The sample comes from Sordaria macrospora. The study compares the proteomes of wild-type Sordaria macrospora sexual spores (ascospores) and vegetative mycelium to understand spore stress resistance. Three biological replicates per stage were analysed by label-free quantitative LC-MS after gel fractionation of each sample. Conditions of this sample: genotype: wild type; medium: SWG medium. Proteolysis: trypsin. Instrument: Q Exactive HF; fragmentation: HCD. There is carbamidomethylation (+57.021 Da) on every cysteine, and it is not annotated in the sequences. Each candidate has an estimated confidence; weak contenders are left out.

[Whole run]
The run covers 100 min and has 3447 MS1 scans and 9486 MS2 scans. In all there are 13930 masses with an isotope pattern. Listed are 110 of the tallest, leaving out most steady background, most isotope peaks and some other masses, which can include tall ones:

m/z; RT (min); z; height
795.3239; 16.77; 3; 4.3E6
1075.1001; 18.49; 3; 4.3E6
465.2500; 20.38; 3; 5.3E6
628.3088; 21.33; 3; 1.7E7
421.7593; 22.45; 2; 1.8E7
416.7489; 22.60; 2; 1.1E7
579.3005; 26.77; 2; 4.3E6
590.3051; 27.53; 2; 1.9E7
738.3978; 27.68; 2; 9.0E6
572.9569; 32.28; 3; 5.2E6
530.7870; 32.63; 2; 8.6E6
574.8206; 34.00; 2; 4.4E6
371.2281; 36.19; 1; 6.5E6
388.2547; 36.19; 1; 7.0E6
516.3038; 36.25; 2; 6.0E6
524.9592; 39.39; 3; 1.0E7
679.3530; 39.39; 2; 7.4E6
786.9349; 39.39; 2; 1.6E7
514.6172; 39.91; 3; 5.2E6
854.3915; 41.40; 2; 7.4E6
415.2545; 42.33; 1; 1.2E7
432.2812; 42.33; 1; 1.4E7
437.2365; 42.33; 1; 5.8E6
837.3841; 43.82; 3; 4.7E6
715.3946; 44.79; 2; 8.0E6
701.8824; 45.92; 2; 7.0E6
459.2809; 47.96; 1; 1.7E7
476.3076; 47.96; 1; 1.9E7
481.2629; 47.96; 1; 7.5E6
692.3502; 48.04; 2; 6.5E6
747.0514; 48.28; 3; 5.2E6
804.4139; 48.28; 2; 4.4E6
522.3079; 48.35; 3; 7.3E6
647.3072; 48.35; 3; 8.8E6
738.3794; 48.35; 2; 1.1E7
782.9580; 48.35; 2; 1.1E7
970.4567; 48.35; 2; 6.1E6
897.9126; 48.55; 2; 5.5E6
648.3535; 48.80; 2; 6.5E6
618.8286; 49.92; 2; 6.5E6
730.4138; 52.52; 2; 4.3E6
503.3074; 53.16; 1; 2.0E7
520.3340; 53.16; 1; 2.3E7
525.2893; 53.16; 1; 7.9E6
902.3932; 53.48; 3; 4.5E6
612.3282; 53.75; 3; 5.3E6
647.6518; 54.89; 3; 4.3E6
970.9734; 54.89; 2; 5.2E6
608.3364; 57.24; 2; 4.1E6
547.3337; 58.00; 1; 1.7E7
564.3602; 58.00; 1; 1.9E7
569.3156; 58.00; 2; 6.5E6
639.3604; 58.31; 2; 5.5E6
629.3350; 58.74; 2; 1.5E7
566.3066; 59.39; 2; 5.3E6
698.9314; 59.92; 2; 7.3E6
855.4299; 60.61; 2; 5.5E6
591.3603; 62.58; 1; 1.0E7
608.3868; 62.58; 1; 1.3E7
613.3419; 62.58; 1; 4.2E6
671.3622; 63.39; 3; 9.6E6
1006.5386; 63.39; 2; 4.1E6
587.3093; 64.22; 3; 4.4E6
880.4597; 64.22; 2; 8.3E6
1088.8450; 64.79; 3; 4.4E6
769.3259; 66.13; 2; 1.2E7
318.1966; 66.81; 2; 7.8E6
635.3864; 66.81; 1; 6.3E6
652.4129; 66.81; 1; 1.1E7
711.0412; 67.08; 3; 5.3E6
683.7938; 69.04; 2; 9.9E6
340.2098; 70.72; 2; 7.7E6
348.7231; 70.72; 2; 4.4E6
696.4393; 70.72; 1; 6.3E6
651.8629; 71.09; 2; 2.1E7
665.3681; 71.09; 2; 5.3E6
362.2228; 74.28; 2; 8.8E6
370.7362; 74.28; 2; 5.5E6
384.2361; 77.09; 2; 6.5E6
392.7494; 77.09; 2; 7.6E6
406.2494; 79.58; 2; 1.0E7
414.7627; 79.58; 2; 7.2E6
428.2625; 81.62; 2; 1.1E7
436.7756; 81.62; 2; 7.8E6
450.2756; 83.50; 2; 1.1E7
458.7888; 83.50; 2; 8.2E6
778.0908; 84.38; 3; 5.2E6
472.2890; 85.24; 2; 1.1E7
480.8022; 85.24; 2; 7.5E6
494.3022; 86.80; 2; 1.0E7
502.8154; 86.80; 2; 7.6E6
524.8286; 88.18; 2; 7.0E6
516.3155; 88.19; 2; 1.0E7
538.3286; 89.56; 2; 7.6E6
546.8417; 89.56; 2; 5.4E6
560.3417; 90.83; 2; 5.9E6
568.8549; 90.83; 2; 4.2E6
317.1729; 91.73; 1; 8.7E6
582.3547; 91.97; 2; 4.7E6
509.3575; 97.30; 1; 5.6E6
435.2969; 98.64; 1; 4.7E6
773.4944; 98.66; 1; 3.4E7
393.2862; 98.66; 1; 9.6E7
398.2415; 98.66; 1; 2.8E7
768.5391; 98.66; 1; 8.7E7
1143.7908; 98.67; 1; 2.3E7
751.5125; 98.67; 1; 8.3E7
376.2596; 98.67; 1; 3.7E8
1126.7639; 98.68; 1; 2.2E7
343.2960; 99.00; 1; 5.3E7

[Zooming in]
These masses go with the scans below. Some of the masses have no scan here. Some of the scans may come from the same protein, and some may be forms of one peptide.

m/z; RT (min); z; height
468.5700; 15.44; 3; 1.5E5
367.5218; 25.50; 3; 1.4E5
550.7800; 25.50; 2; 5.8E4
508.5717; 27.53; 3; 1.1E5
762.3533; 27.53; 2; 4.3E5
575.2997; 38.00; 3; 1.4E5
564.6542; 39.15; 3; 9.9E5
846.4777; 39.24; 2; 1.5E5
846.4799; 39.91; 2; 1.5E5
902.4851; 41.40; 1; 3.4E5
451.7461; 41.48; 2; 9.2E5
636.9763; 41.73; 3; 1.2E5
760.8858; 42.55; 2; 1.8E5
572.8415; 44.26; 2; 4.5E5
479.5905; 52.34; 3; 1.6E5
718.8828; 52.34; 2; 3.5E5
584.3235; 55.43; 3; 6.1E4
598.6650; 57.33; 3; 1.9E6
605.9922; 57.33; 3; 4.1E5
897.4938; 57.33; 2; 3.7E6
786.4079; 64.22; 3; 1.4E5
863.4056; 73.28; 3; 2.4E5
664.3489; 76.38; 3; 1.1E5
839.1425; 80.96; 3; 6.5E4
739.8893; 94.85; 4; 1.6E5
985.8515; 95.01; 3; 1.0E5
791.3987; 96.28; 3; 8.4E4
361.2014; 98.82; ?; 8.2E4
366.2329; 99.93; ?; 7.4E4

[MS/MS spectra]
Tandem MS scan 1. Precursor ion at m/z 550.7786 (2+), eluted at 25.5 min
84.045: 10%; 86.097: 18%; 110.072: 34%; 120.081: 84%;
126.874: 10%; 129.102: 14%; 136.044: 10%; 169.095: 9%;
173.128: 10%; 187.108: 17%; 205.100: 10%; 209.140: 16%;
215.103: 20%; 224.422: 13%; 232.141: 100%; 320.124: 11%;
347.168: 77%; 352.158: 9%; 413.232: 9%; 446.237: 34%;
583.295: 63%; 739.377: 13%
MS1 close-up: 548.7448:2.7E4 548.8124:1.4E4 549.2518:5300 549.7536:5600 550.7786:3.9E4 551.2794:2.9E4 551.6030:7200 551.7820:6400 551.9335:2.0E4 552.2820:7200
Proposed peptide: VDFGVHVN[Deamidated]GR
Certainty: 99%
Fragment matches:
m/z 110.07: imm H
m/z 120.08: imm F
m/z 187.11: a2
m/z 205.10: internal-FG
m/z 215.10: b2
m/z 232.14: y2
m/z 320.12: internal-DFG
m/z 347.17: y3
m/z 446.24: y4
m/z 583.30: y5

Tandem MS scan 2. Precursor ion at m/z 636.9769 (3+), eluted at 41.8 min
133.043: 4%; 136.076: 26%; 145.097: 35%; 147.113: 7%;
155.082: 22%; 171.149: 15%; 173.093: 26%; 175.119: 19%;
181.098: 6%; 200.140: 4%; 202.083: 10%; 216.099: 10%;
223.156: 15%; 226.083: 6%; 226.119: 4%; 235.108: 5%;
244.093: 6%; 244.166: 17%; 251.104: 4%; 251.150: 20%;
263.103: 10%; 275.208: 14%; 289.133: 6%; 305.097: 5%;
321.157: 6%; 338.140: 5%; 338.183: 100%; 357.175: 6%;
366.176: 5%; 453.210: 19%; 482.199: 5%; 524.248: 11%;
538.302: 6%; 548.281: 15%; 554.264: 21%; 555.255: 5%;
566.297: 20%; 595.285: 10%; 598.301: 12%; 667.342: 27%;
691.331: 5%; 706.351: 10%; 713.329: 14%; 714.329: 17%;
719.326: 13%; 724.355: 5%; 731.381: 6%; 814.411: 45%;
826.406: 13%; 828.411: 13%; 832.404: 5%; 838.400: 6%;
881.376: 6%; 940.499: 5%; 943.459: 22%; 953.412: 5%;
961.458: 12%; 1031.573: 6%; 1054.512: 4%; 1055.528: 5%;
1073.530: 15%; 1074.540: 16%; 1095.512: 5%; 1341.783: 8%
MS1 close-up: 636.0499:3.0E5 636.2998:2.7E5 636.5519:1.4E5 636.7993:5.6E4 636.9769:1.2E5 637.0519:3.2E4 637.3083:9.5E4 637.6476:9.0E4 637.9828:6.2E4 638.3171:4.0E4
Proposed peptide: HLDSLASNQEFLTDYR
Certainty: 99%
Fragment matches:
m/z 136.08: imm Y
m/z 175.12: y1
m/z 202.08: internal-SN
m/z 223.16: a2
m/z 251.15: b2
m/z 321.16: y2-NH3
m/z 338.18: y2
m/z 366.18: b3
m/z 453.21: b4
m/z 538.30: a5
m/z 548.28: b5-H2O
m/z 554.26: y4
m/z 566.30: b5
m/z 667.34: y5
m/z 706.35: b7-H2O
m/z 724.36: b7
m/z 814.41: y6
m/z 838.40: b8
m/z 943.46: y7
m/z 1095.51: b10

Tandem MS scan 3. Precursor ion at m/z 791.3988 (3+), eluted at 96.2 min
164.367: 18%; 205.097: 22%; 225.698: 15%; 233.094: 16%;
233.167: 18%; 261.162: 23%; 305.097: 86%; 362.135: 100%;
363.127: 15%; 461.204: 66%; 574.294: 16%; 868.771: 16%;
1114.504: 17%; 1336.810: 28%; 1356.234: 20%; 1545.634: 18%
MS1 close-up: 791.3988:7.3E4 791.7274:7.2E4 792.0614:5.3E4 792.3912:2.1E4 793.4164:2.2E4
Proposed peptide: [Formyl]-GFEVLFLVDPIDEYAM[Oxidation]TQLK
Certainty: 40%
Fragment matches:
m/z 205.10: a2
m/z 233.09: b2
m/z 233.17: internal-LF-CO
m/z 261.16: internal-LF
m/z 362.14: b3
m/z 461.20: b4
m/z 574.29: b5
m/z 1114.50: y9

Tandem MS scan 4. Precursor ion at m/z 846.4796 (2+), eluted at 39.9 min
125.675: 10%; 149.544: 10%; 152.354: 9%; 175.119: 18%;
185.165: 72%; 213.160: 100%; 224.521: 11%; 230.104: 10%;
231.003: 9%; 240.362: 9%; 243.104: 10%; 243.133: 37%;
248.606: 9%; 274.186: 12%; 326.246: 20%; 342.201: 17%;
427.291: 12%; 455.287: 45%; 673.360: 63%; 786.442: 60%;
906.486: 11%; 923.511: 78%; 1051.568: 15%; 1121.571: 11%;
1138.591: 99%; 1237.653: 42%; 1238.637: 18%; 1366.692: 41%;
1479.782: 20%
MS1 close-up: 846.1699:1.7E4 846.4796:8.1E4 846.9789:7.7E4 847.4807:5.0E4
Proposed peptide: LVLEVSQHLGENVVR
Certainty: 99%
Fragment matches:
m/z 175.12: y1
m/z 185.17: a2
m/z 213.16: b2
m/z 243.13: internal-LE
m/z 274.19: y2
m/z 326.25: b3
m/z 342.20: internal-VLE
m/z 427.29: a4
m/z 455.29: b4
m/z 673.36: y6
m/z 786.44: y7
m/z 906.49: y8-NH3
m/z 923.51: y8
m/z 1051.57: y9
m/z 1121.57: y10-NH3
m/z 1138.59: y10
m/z 1237.65: y11
m/z 1366.69: y12
m/z 1479.78: y13

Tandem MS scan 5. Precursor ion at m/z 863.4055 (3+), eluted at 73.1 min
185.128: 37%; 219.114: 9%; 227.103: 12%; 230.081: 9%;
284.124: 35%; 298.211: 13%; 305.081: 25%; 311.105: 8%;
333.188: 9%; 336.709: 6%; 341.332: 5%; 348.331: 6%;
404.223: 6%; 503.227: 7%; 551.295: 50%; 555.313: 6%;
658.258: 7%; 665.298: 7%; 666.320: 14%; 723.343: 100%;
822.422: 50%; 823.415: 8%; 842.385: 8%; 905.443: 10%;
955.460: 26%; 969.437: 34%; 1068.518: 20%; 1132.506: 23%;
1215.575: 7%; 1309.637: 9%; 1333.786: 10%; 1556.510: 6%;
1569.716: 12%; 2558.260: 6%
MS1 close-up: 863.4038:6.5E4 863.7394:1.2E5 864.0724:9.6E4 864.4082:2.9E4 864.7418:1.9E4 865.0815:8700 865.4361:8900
Proposed peptide: AILAGEGDDLPEGAFYM[Oxidation]VGDFASAR
Certainty: 99%
Fragment matches:
m/z 185.13: b2
m/z 219.11: internal-AF
m/z 227.10: internal-PE
m/z 284.12: internal-PEG
m/z 298.21: b3
m/z 311.11: internal-YM[Oxidation]
m/z 333.19: y3
m/z 404.22: y4
m/z 551.30: y5
m/z 555.31: b6
m/z 666.32: y6
m/z 723.34: y7
m/z 822.42: y8
m/z 842.39: b9
m/z 905.44: y9-CH4SO
m/z 955.46: b10
m/z 969.44: y9
m/z 1132.51: y10
m/z 1215.58: y11-CH4SO
m/z 1309.64: b14

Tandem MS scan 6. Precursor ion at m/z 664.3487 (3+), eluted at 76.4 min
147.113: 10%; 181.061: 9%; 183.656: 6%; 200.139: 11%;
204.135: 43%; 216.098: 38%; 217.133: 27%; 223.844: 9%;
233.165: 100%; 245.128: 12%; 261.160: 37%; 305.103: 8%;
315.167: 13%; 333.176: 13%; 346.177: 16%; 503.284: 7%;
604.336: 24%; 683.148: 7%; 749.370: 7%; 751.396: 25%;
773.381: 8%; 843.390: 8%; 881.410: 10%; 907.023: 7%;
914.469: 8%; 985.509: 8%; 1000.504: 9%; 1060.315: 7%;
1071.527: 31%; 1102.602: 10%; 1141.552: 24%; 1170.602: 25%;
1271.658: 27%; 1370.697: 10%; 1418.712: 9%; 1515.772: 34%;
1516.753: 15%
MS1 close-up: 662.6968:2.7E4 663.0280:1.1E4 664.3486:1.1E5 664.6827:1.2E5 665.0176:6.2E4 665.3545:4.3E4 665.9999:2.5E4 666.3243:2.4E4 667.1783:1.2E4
Proposed peptide: none found

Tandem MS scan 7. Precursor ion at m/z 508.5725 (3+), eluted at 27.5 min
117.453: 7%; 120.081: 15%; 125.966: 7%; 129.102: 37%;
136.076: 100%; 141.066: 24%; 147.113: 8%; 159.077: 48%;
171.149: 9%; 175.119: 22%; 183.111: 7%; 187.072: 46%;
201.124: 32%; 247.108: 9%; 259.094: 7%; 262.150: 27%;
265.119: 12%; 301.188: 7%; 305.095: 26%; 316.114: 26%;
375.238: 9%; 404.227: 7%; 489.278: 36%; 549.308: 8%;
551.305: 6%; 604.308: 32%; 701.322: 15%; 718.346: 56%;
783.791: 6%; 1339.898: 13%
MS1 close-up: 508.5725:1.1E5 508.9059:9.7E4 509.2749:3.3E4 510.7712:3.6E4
Proposed peptide: GEEVEYVNDNLSR
Certainty: 99%
Fragment matches:
m/z 136.08: imm Y
m/z 159.08: a2
m/z 175.12: y1
m/z 187.07: b2
m/z 201.12: internal-LS
m/z 259.09: internal-EE
m/z 262.15: y2
m/z 316.11: b3
m/z 375.24: y3
m/z 489.28: y4
m/z 604.31: y5
m/z 701.32: y6-NH3
m/z 718.35: y6

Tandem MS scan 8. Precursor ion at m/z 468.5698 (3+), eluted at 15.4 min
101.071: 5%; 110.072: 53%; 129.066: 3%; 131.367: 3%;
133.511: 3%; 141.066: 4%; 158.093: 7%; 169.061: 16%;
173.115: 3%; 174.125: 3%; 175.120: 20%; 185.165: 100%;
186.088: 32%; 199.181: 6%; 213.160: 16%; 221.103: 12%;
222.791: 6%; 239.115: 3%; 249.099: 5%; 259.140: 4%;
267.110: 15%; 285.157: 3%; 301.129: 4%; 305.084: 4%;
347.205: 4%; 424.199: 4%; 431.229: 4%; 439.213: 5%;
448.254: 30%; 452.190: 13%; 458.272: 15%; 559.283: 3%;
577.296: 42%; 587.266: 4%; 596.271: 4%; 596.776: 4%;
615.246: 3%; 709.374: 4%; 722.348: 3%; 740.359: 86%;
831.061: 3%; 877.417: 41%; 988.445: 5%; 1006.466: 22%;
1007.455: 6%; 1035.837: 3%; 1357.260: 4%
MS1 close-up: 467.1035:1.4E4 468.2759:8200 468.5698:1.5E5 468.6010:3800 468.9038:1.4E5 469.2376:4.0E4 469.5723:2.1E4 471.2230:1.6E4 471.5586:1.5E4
Proposed peptide: IVGQEHYETATR
Certainty: 99%
Fragment matches:
m/z 101.07: imm Q
m/z 110.07: imm H
m/z 158.09: y1-NH3
m/z 175.12: y1
m/z 185.17: a2
m/z 186.09: internal-GQ
m/z 213.16: b2
m/z 239.12: internal-EH-CO
m/z 249.10: internal-EH-H2O
m/z 259.14: y2-NH3
m/z 267.11: internal-EH
m/z 285.16: internal-VGQ
m/z 301.13: internal-HY
m/z 347.21: y3
m/z 431.23: y4-NH3
m/z 439.21: y7^2
m/z 448.25: y4
m/z 452.19: internal-GQEH
m/z 559.28: y5-H2O
m/z 577.30: y5
m/z 587.27: y10-H2O^2
m/z 596.27: y10^2
m/z 596.78: y10^2 isotope
m/z 722.35: y6-H2O
m/z 740.36: y6
m/z 877.42: y7
m/z 988.45: y8-H2O
m/z 1006.47: y8

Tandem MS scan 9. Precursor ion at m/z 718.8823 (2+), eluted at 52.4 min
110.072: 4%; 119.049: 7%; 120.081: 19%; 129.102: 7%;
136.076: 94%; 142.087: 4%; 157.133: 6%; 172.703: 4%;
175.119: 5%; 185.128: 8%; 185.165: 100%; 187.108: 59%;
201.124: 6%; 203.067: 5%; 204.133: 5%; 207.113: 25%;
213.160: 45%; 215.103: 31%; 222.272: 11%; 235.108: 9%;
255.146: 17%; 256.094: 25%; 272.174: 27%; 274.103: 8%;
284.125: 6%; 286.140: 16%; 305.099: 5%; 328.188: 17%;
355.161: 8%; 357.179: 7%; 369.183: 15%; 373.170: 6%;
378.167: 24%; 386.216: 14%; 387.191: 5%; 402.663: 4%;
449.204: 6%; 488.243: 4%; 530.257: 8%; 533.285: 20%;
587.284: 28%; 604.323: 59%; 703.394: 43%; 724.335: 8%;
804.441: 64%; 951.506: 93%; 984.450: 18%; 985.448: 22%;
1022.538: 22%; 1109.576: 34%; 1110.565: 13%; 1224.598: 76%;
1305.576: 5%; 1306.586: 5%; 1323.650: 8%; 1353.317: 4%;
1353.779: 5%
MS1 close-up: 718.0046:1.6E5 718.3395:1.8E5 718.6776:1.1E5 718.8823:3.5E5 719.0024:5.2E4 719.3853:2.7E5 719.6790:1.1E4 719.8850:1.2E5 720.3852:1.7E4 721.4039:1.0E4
Proposed peptide: IVDSAFTVAFNPR
Certainty: 99%
Fragment matches:
m/z 120.08: imm F
m/z 175.12: y1
m/z 185.17: a2
m/z 187.11: internal-VD-CO
m/z 201.12: internal-TV
m/z 203.07: internal-DS
m/z 213.16: b2
m/z 215.10: internal-VD
m/z 255.15: y2-NH3
m/z 256.09: internal-DSA-H2O
m/z 272.17: y2
m/z 274.10: internal-DSA
m/z 328.19: b3
m/z 369.18: y3-NH3
m/z 373.17: internal-VDSA
m/z 386.22: y3
m/z 533.29: y4
m/z 604.32: y5
m/z 703.39: y6
m/z 804.44: y7
m/z 951.51: y8
m/z 1022.54: y9
m/z 1109.58: y10
m/z 1224.60: y11

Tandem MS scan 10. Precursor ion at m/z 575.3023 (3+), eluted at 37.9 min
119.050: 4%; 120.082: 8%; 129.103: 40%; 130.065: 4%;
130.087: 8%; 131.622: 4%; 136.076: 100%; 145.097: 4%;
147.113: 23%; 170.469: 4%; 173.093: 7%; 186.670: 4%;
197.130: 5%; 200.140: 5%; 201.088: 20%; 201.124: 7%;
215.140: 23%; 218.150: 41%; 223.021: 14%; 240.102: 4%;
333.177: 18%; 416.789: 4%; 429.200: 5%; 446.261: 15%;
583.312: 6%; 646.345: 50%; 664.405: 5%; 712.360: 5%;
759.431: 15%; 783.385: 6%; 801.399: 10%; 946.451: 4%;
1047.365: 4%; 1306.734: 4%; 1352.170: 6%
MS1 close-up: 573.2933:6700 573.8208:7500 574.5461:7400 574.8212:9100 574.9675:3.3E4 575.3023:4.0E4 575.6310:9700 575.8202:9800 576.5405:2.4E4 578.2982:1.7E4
Proposed peptide: ELTKEEAYIAELDAK as its M+1 isotope
Certainty: 90%
Fragment matches:
m/z 129.10: y1-H2O
m/z 130.09: y1-NH3
m/z 136.08: imm Y
m/z 147.11: y1
m/z 173.09: internal-EA-CO
m/z 200.14: y2-H2O
m/z 201.09: internal-EA
m/z 201.12: y2-NH3
m/z 215.14: a2
m/z 218.15: y2
m/z 333.18: y3
m/z 429.20: internal-AELD
m/z 446.26: y4
m/z 583.31: b5-H2O
m/z 646.35: y6
m/z 759.43: y7
m/z 783.39: b7-H2O
m/z 801.40: b7
m/z 946.45: b8-H2O

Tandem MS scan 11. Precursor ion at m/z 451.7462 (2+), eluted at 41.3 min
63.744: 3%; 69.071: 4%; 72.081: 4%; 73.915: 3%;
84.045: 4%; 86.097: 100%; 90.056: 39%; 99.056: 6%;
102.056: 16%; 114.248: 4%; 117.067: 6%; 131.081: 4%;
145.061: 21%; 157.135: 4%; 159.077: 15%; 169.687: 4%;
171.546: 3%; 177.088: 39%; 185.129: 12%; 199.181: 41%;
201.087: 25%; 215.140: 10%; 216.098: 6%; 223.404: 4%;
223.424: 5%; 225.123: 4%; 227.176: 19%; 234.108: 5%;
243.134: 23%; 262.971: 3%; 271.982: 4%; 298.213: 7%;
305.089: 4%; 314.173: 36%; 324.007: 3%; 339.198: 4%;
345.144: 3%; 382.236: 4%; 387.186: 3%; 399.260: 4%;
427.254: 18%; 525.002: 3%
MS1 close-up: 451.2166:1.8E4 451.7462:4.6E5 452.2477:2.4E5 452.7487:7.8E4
Proposed peptide: ILAELEGSA
Certainty: 99%
Fragment matches:
m/z 84.05: imm E-H2O
m/z 86.10: imm L/I
m/z 90.06: y1
m/z 102.06: imm E
m/z 117.07: internal-GS-CO
m/z 145.06: internal-GS
m/z 157.14: internal-LA-CO
m/z 159.08: y2-H2O
m/z 177.09: y2
m/z 185.13: internal-LA
m/z 199.18: a2
m/z 201.09: internal-AE
m/z 215.14: internal-EL-CO
m/z 216.10: y3-H2O
m/z 225.12: internal-EL-H2O
m/z 227.18: b2
m/z 234.11: y3
m/z 243.13: internal-EL
m/z 298.21: b3
m/z 314.17: internal-LAE
m/z 345.14: y4-H2O
m/z 387.19: internal-LEGS
m/z 399.26: a4
m/z 427.25: b4

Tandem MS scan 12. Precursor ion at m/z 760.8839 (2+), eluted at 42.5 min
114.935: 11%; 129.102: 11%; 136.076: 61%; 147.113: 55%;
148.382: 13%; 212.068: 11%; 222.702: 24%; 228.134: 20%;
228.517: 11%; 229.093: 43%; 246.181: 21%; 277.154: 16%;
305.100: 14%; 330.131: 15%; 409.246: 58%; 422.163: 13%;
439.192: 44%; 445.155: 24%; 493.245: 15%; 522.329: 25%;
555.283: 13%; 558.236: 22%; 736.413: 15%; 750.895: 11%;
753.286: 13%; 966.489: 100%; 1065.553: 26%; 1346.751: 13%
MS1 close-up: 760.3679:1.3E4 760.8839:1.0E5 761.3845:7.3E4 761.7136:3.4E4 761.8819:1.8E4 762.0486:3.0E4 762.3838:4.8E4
Proposed peptide: GGINNVDDVDIYVK
Certainty: 99%
Fragment matches:
m/z 129.10: y1-H2O
m/z 136.08: imm Y
m/z 147.11: y1
m/z 228.13: b3
m/z 229.09: internal-NN
m/z 246.18: y2
m/z 277.15: internal-IY
m/z 330.13: internal-VDD
m/z 409.25: y3
m/z 439.19: b5-NH3
m/z 445.16: internal-DDVD
m/z 522.33: y4
m/z 555.28: b6
m/z 736.41: y6
m/z 966.49: y8
m/z 1065.55: y9

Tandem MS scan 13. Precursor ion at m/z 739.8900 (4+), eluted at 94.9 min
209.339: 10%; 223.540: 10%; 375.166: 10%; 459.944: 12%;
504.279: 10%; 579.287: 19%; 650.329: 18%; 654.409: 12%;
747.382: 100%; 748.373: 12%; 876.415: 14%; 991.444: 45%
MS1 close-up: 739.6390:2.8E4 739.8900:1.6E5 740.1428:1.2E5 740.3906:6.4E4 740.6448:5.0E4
Proposed peptide: SIVQLLYETSLLVSGFTIDEPAGFAER as its M+1 isotope
Certainty: 60%
Fragment matches:
m/z 579.29: y5
m/z 650.33: y6
m/z 654.41: b6
m/z 747.38: y7
m/z 876.42: y8
m/z 991.44: y9

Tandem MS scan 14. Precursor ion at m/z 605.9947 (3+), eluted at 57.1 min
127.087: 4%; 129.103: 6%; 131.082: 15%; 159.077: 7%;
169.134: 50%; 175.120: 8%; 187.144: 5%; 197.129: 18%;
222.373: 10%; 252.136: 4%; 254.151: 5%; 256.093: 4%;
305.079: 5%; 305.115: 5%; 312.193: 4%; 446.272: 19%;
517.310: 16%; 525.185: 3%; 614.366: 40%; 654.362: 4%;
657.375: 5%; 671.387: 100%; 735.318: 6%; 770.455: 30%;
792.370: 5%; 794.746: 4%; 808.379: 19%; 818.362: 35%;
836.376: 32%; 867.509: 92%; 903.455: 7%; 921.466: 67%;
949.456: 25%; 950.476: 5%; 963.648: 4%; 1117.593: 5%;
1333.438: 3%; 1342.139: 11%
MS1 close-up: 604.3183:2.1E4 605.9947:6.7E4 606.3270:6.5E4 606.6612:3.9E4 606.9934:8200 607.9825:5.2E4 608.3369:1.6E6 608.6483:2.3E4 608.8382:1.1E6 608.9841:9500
Proposed peptide: ASDTGAPITIPVGPATLGR with a sodium ion in place of a proton (+21.982 Da) (unlocalised)
Certainty: 90%
Fragment matches:
m/z 131.08: a2
m/z 159.08: b2
m/z 169.13: internal-PV-CO
m/z 175.12: y1
m/z 197.13: internal-PV
m/z 254.15: internal-PVG
m/z 312.19: internal-PIT
m/z 446.27: y4
m/z 517.31: y5
m/z 525.19: b6
m/z 614.37: y6
m/z 654.36: y7-NH3
m/z 671.39: y7
m/z 735.32: b8
m/z 770.46: y8
m/z 808.38: a9
m/z 818.36: b9-H2O
m/z 836.38: b9
m/z 867.51: y9
m/z 921.47: a10
m/z 949.46: b10

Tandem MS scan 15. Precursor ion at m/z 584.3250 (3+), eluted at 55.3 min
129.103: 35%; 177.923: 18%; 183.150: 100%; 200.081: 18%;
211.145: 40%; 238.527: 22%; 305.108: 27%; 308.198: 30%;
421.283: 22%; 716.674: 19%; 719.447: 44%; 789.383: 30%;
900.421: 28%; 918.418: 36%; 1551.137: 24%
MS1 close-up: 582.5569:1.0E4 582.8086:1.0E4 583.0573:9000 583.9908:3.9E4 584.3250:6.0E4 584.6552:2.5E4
Proposed peptide: LPPILNALETQNNGQK as its M+1 isotope
Certainty: 90%
Fragment matches:
m/z 129.10: y1-H2O
m/z 183.15: a2
m/z 211.15: b2
m/z 308.20: b3
m/z 421.28: b4
m/z 719.45: b7
m/z 789.38: y7
m/z 900.42: y8-H2O

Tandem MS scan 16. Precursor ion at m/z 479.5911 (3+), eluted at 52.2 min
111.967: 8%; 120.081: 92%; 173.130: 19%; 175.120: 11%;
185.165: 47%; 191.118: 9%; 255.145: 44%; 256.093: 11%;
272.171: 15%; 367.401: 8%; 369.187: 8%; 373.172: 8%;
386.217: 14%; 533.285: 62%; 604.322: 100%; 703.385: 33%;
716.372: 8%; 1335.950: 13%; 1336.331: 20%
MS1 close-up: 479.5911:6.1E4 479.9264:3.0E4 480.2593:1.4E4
Same neutral mass as scan 9, at another charge and at about the same time. Recurring here: that scan's y1, y2, y3, y4, y5 and y6.
Proposed peptide: IVDSAFTVAFNPR
Certainty: 99%
Fragment matches:
m/z 120.08: imm F
m/z 175.12: y1
m/z 185.17: a2
m/z 255.15: y2-NH3
m/z 272.17: y2
m/z 369.19: y3-NH3
m/z 373.17: internal-VDSA
m/z 386.22: y3
m/z 533.29: y4
m/z 604.32: y5
m/z 703.39: y6
m/z 716.37: b7-H2O

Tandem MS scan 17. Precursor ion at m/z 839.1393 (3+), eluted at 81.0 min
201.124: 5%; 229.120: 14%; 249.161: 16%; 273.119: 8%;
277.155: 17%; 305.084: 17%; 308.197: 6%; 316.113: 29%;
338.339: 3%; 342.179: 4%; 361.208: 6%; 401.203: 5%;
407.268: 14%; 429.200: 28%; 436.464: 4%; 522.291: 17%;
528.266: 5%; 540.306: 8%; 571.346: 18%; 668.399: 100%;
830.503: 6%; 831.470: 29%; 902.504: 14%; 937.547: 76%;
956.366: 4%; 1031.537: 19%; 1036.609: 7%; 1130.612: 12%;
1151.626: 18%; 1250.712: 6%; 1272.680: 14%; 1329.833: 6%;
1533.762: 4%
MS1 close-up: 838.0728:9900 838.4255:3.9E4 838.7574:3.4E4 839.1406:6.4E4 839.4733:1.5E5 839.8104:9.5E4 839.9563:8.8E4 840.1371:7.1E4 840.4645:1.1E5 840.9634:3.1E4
Proposed peptide: YLLGLNNLVSQGIVEAYPPLVDK
Certainty: 90%
Fragment matches:
m/z 201.12: internal-VE-CO
m/z 229.12: internal-VE
m/z 249.16: a2
m/z 273.12: internal-SQG
m/z 277.16: b2
m/z 308.20: internal-PPL
m/z 342.18: internal-LNN
m/z 361.21: y3
m/z 407.27: internal-PPLV
m/z 522.29: internal-PPLVD
m/z 571.35: y5
m/z 668.40: y6
m/z 831.47: y7
m/z 902.50: y8
m/z 1031.54: y9
m/z 1130.61: y10

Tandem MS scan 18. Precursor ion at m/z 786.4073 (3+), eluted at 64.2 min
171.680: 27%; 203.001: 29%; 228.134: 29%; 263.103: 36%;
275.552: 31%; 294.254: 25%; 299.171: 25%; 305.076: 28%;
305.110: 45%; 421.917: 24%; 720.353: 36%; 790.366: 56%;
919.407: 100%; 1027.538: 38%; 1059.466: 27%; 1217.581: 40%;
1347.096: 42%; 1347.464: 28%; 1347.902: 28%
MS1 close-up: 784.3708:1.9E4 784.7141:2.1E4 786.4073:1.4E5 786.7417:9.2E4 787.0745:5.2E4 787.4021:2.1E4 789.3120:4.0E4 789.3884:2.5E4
Proposed peptide: FDTDKLPPILNALETQNN[Deamidated]GQK
Certainty: 70%
Runners-up: FDTDKLPPILNALETQN[Deamidated]NGQK [15%]
The peaks do not settle the modification site.
Fragment matches (first sequence):
m/z 228.13: internal-LN
m/z 263.10: b2
m/z 299.17: internal-LNA
m/z 720.35: b6
m/z 790.37: y7
m/z 919.41: y8
m/z 1027.54: b9
m/z 1217.58: y11

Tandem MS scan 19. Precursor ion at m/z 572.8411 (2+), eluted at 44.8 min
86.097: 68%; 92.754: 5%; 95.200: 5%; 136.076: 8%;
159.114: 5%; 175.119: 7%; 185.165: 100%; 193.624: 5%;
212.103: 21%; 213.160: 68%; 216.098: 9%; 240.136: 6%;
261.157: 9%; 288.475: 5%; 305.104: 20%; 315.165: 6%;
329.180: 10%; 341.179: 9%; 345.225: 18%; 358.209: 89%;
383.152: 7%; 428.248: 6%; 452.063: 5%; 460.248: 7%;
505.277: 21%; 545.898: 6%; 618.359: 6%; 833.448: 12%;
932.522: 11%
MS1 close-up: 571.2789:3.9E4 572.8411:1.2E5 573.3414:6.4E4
Proposed peptide: VLVSQLFPNK
Certainty: 99%
Fragment matches:
m/z 86.10: imm L/I
m/z 185.17: a2
m/z 212.10: internal-PN
m/z 213.16: b2
m/z 216.10: internal-SQ
m/z 261.16: y2
m/z 315.17: internal-VSQ
m/z 329.18: internal-SQL
m/z 341.18: y3-NH3
m/z 358.21: y3
m/z 428.25: internal-LVSQ
m/z 505.28: y4
m/z 618.36: y5
m/z 833.45: y7
m/z 932.52: y8

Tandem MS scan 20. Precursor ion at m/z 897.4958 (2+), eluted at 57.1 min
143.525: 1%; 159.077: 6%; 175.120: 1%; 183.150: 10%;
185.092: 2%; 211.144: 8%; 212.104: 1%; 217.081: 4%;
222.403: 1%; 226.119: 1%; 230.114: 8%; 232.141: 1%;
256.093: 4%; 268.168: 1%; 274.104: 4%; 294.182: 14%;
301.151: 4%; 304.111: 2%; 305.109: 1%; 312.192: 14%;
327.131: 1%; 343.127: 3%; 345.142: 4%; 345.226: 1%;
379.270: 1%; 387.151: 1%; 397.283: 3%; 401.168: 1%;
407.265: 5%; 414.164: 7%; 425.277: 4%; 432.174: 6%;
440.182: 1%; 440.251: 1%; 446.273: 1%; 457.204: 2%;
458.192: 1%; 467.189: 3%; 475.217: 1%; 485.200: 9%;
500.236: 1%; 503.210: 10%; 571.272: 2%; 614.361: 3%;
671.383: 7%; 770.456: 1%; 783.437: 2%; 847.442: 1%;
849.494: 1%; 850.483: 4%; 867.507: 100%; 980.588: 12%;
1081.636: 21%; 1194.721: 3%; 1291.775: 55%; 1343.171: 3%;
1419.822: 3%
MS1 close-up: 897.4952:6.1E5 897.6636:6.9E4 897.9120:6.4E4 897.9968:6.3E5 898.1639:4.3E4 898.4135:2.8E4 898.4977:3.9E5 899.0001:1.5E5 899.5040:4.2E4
Against scan 14, the neutral mass is about 21.99 Da lighter. Shared peaks include scan 14's b2, y1, y4, y6, y7, y8 and y9. Moved by the same mass: scan 14's b6 to 503.21.
Proposed peptide: ASDTGAPITIPVGPATLGR
Certainty: 99%
Fragment matches:
m/z 159.08: b2
m/z 175.12: y1
m/z 183.15: internal-PI-CO
m/z 211.14: internal-PI
m/z 212.10: internal-TGA-H2O
m/z 217.08: internal-DT
m/z 226.12: internal-GAP
m/z 230.11: internal-TGA
m/z 232.14: y2
m/z 256.09: b3-H2O
m/z 274.10: b3
m/z 294.18: internal-PIT-H2O
m/z 312.19: internal-PIT
m/z 345.14: internal-DTGA
m/z 345.23: y3
m/z 414.16: b5-H2O
m/z 425.28: internal-PITI
m/z 432.17: b5
m/z 440.25: internal-PATLG
m/z 446.27: y4
m/z 475.22: a6
m/z 485.20: b6-H2O
m/z 503.21: b6
m/z 614.36: y6
m/z 671.38: y7
m/z 770.46: y8
m/z 849.49: y9-H2O
m/z 850.48: y9-NH3
m/z 867.51: y9
m/z 980.59: y10
m/z 1081.64: y11
m/z 1194.72: y12
m/z 1291.78: y13
m/z 1419.82: y15

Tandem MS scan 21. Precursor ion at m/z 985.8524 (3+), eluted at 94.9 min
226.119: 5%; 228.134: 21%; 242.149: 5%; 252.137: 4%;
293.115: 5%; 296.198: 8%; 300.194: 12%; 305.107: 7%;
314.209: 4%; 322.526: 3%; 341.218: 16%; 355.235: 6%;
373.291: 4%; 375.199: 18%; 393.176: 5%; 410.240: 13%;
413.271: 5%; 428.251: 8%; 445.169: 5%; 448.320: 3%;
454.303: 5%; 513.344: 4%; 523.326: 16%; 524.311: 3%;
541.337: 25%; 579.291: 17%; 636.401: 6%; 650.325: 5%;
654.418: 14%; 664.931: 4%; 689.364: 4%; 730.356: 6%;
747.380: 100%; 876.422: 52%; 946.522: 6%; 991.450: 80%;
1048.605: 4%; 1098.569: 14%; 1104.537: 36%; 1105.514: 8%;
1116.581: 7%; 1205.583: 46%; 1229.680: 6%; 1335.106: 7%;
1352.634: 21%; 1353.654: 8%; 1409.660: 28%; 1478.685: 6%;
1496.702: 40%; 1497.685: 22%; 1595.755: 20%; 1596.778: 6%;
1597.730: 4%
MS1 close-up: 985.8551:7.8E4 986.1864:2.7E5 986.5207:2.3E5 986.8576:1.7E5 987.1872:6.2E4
Proposed peptide: SIVQLLYETSLLVSGFTIDEPAGFAER
Certainty: 99%
Fragment matches:
m/z 226.12: internal-PAG
m/z 228.13: internal-VQ
m/z 242.15: internal-QL
m/z 293.12: internal-YE
m/z 296.20: internal-SLL-H2O
m/z 300.19: b3
m/z 314.21: internal-SLL
m/z 341.22: internal-IVQ
m/z 355.24: internal-QLL
m/z 375.20: y3
m/z 393.18: internal-SGFT
m/z 410.24: b4-H2O
m/z 428.25: b4
m/z 454.30: internal-IVQL
m/z 523.33: b5-H2O
m/z 524.31: b5-NH3
m/z 541.34: b5
m/z 579.29: y5
m/z 636.40: b6-H2O
m/z 650.33: y6
m/z 654.42: b6
m/z 730.36: y7-NH3
m/z 747.38: y7
m/z 876.42: y8
m/z 946.52: b8
m/z 991.45: y9
m/z 1104.54: y10
m/z 1116.58: b10-H2O
m/z 1205.58: y11
m/z 1229.68: b11-H2O
m/z 1352.63: y12
m/z 1409.66: y13
m/z 1478.69: y14-H2O
m/z 1496.70: y14
m/z 1595.76: y15

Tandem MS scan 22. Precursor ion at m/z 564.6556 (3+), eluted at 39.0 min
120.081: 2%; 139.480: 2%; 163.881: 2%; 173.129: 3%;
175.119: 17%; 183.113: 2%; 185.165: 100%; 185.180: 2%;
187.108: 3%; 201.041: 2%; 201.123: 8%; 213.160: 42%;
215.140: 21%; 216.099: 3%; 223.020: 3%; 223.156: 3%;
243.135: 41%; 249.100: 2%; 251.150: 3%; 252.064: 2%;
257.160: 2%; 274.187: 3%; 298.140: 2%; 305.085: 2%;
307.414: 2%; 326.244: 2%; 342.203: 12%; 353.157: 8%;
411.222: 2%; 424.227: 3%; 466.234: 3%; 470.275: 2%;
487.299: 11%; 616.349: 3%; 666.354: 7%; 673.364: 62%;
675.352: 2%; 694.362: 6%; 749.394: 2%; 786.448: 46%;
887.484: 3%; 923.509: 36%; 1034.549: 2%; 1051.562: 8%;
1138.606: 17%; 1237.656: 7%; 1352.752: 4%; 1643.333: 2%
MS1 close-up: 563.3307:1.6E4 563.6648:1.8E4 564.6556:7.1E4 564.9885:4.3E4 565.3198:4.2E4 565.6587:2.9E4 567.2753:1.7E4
The same neutral mass as scan 4, in a different charge state. Shared peaks include scan 4's y1, y2, y6, y7, y8, y9, y10 and y11.
Proposed peptide: LVLEVSQHLGENVVR
Certainty: 99%
Fragment matches:
m/z 175.12: y1
m/z 185.17: a2
m/z 187.11: internal-VS
m/z 213.16: b2
m/z 215.14: internal-LE-CO
m/z 216.10: internal-SQ
m/z 223.16: internal-HL-CO
m/z 243.14: internal-LE
m/z 251.15: internal-HL
m/z 257.16: y2-NH3
m/z 274.19: y2
m/z 326.24: b3
m/z 342.20: internal-VLE
m/z 353.16: internal-SQH
m/z 470.28: y4-NH3
m/z 487.30: y4
m/z 616.35: y5
m/z 673.36: y6
m/z 675.35: y12-NH3^2
m/z 786.45: y7
m/z 923.51: y8
m/z 1034.55: y9-NH3
m/z 1051.56: y9
m/z 1138.61: y10
m/z 1237.66: y11

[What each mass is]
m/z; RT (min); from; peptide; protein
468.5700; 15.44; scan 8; IVGQEHYETATR; ATP synthase subunit beta (A0A8S8ZKG8)
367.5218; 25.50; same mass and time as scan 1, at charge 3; VDFGVHVN[Deamidated]GR; Methionine aminopeptidase 2 (A0A8S8ZGL3)
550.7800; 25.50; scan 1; VDFGVHVN[Deamidated]GR; Methionine aminopeptidase 2 (A0A8S8ZGL3)
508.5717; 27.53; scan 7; GEEVEYVNDNLSR; Methionine aminopeptidase 2 (A0A8S8ZGL3)
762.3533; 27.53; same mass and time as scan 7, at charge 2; GEEVEYVNDNLSR; Methionine aminopeptidase 2 (A0A8S8ZGL3)
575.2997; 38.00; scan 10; ELTKEEAYIAELDAK as its M+1 isotope; acl2
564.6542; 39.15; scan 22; LVLEVSQHLGENVVR; ATP synthase subunit beta (A0A8S8ZKG8)
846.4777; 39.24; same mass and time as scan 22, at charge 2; LVLEVSQHLGENVVR; ATP synthase subunit beta (A0A8S8ZKG8)
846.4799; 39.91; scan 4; LVLEVSQHLGENVVR; ATP synthase subunit beta (A0A8S8ZKG8)
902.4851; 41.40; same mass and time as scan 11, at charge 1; ILAELEGSA; ATP synthase subunit beta (A0A8S8ZKG8)
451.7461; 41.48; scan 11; ILAELEGSA; ATP synthase subunit beta (A0A8S8ZKG8)
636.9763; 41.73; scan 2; HLDSLASNQEFLTDYR; Methionine aminopeptidase 2 (A0A8S8ZGL3)
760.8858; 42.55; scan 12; GGINNVDDVDIYVK; W2 domain-containing protein (A0A8S8ZMJ6)
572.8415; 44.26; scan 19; VLVSQLFPNK; Methionine aminopeptidase 2 (A0A8S8ZGL3)
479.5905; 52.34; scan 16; IVDSAFTVAFNPR; Methionine aminopeptidase 2 (A0A8S8ZGL3)
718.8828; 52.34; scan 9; IVDSAFTVAFNPR; Methionine aminopeptidase 2 (A0A8S8ZGL3)
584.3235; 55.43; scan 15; LPPILNALETQNNGQK as its M+1 isotope; ATP synthase subunit beta (A0A8S8ZKG8)
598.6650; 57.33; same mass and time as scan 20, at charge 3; ASDTGAPITIPVGPATLGR; ATP synthase subunit beta (A0A8S8ZKG8)
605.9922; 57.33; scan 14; ASDTGAPITIPVGPATLGR + a sodium ion in place of a proton (+21.982 Da) (site open); ATP synthase subunit beta (A0A8S8ZKG8)
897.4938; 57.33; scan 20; ASDTGAPITIPVGPATLGR; ATP synthase subunit beta (A0A8S8ZKG8)
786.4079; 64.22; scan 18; FDTDKLPPILNALETQNN[Deamidated]GQK (site uncertain); ATP synthase subunit beta (A0A8S8ZKG8)
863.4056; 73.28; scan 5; AILAGEGDDLPEGAFYM[Oxidation]VGDFASAR; ATP synthase subunit beta (A0A8S8ZKG8)
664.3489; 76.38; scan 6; no label; -
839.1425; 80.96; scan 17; YLLGLNNLVSQGIVEAYPPLVDK; Methionine aminopeptidase 2 (A0A8S8ZGL3)
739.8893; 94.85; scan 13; SIVQLLYETSLLVSGFTIDEPAGFAER as its M+1 isotope (uncertain); Histidine kinase/HSP90-like ATPase domain-containing protein (A0A8S8ZWW4), if the peptide is right
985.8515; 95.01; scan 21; SIVQLLYETSLLVSGFTIDEPAGFAER; Histidine kinase/HSP90-like ATPase domain-containing protein (A0A8S8ZWW4)
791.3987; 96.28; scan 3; [Formyl]-GFEVLFLVDPIDEYAM[Oxidation]TQLK (only a guess); Histidine kinase/HSP90-like ATPase domain-containing protein (A0A8S8ZWW4), if the peptide is right
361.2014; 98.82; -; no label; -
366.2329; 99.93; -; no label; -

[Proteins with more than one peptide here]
- Scans 1, 2, 7, 9, 16, 17 and 19: 6 peptides of Methionine aminopeptidase 2 (SMACR_05580, A0A8S8ZGL3). These scans cover residues 75-84, 89-101, 109-124, 210-232 and 388-410 of its 438 residues.
- Scans 4, 5, 8, 11, 14, 15, 18, 20 and 22: 7 peptides of ATP synthase subunit beta (SMACR_04164, A0A8S8ZKG8). These scans cover residues 63-98, 114-132, 400-411, 481-505 and 511-519 of its 519 residues.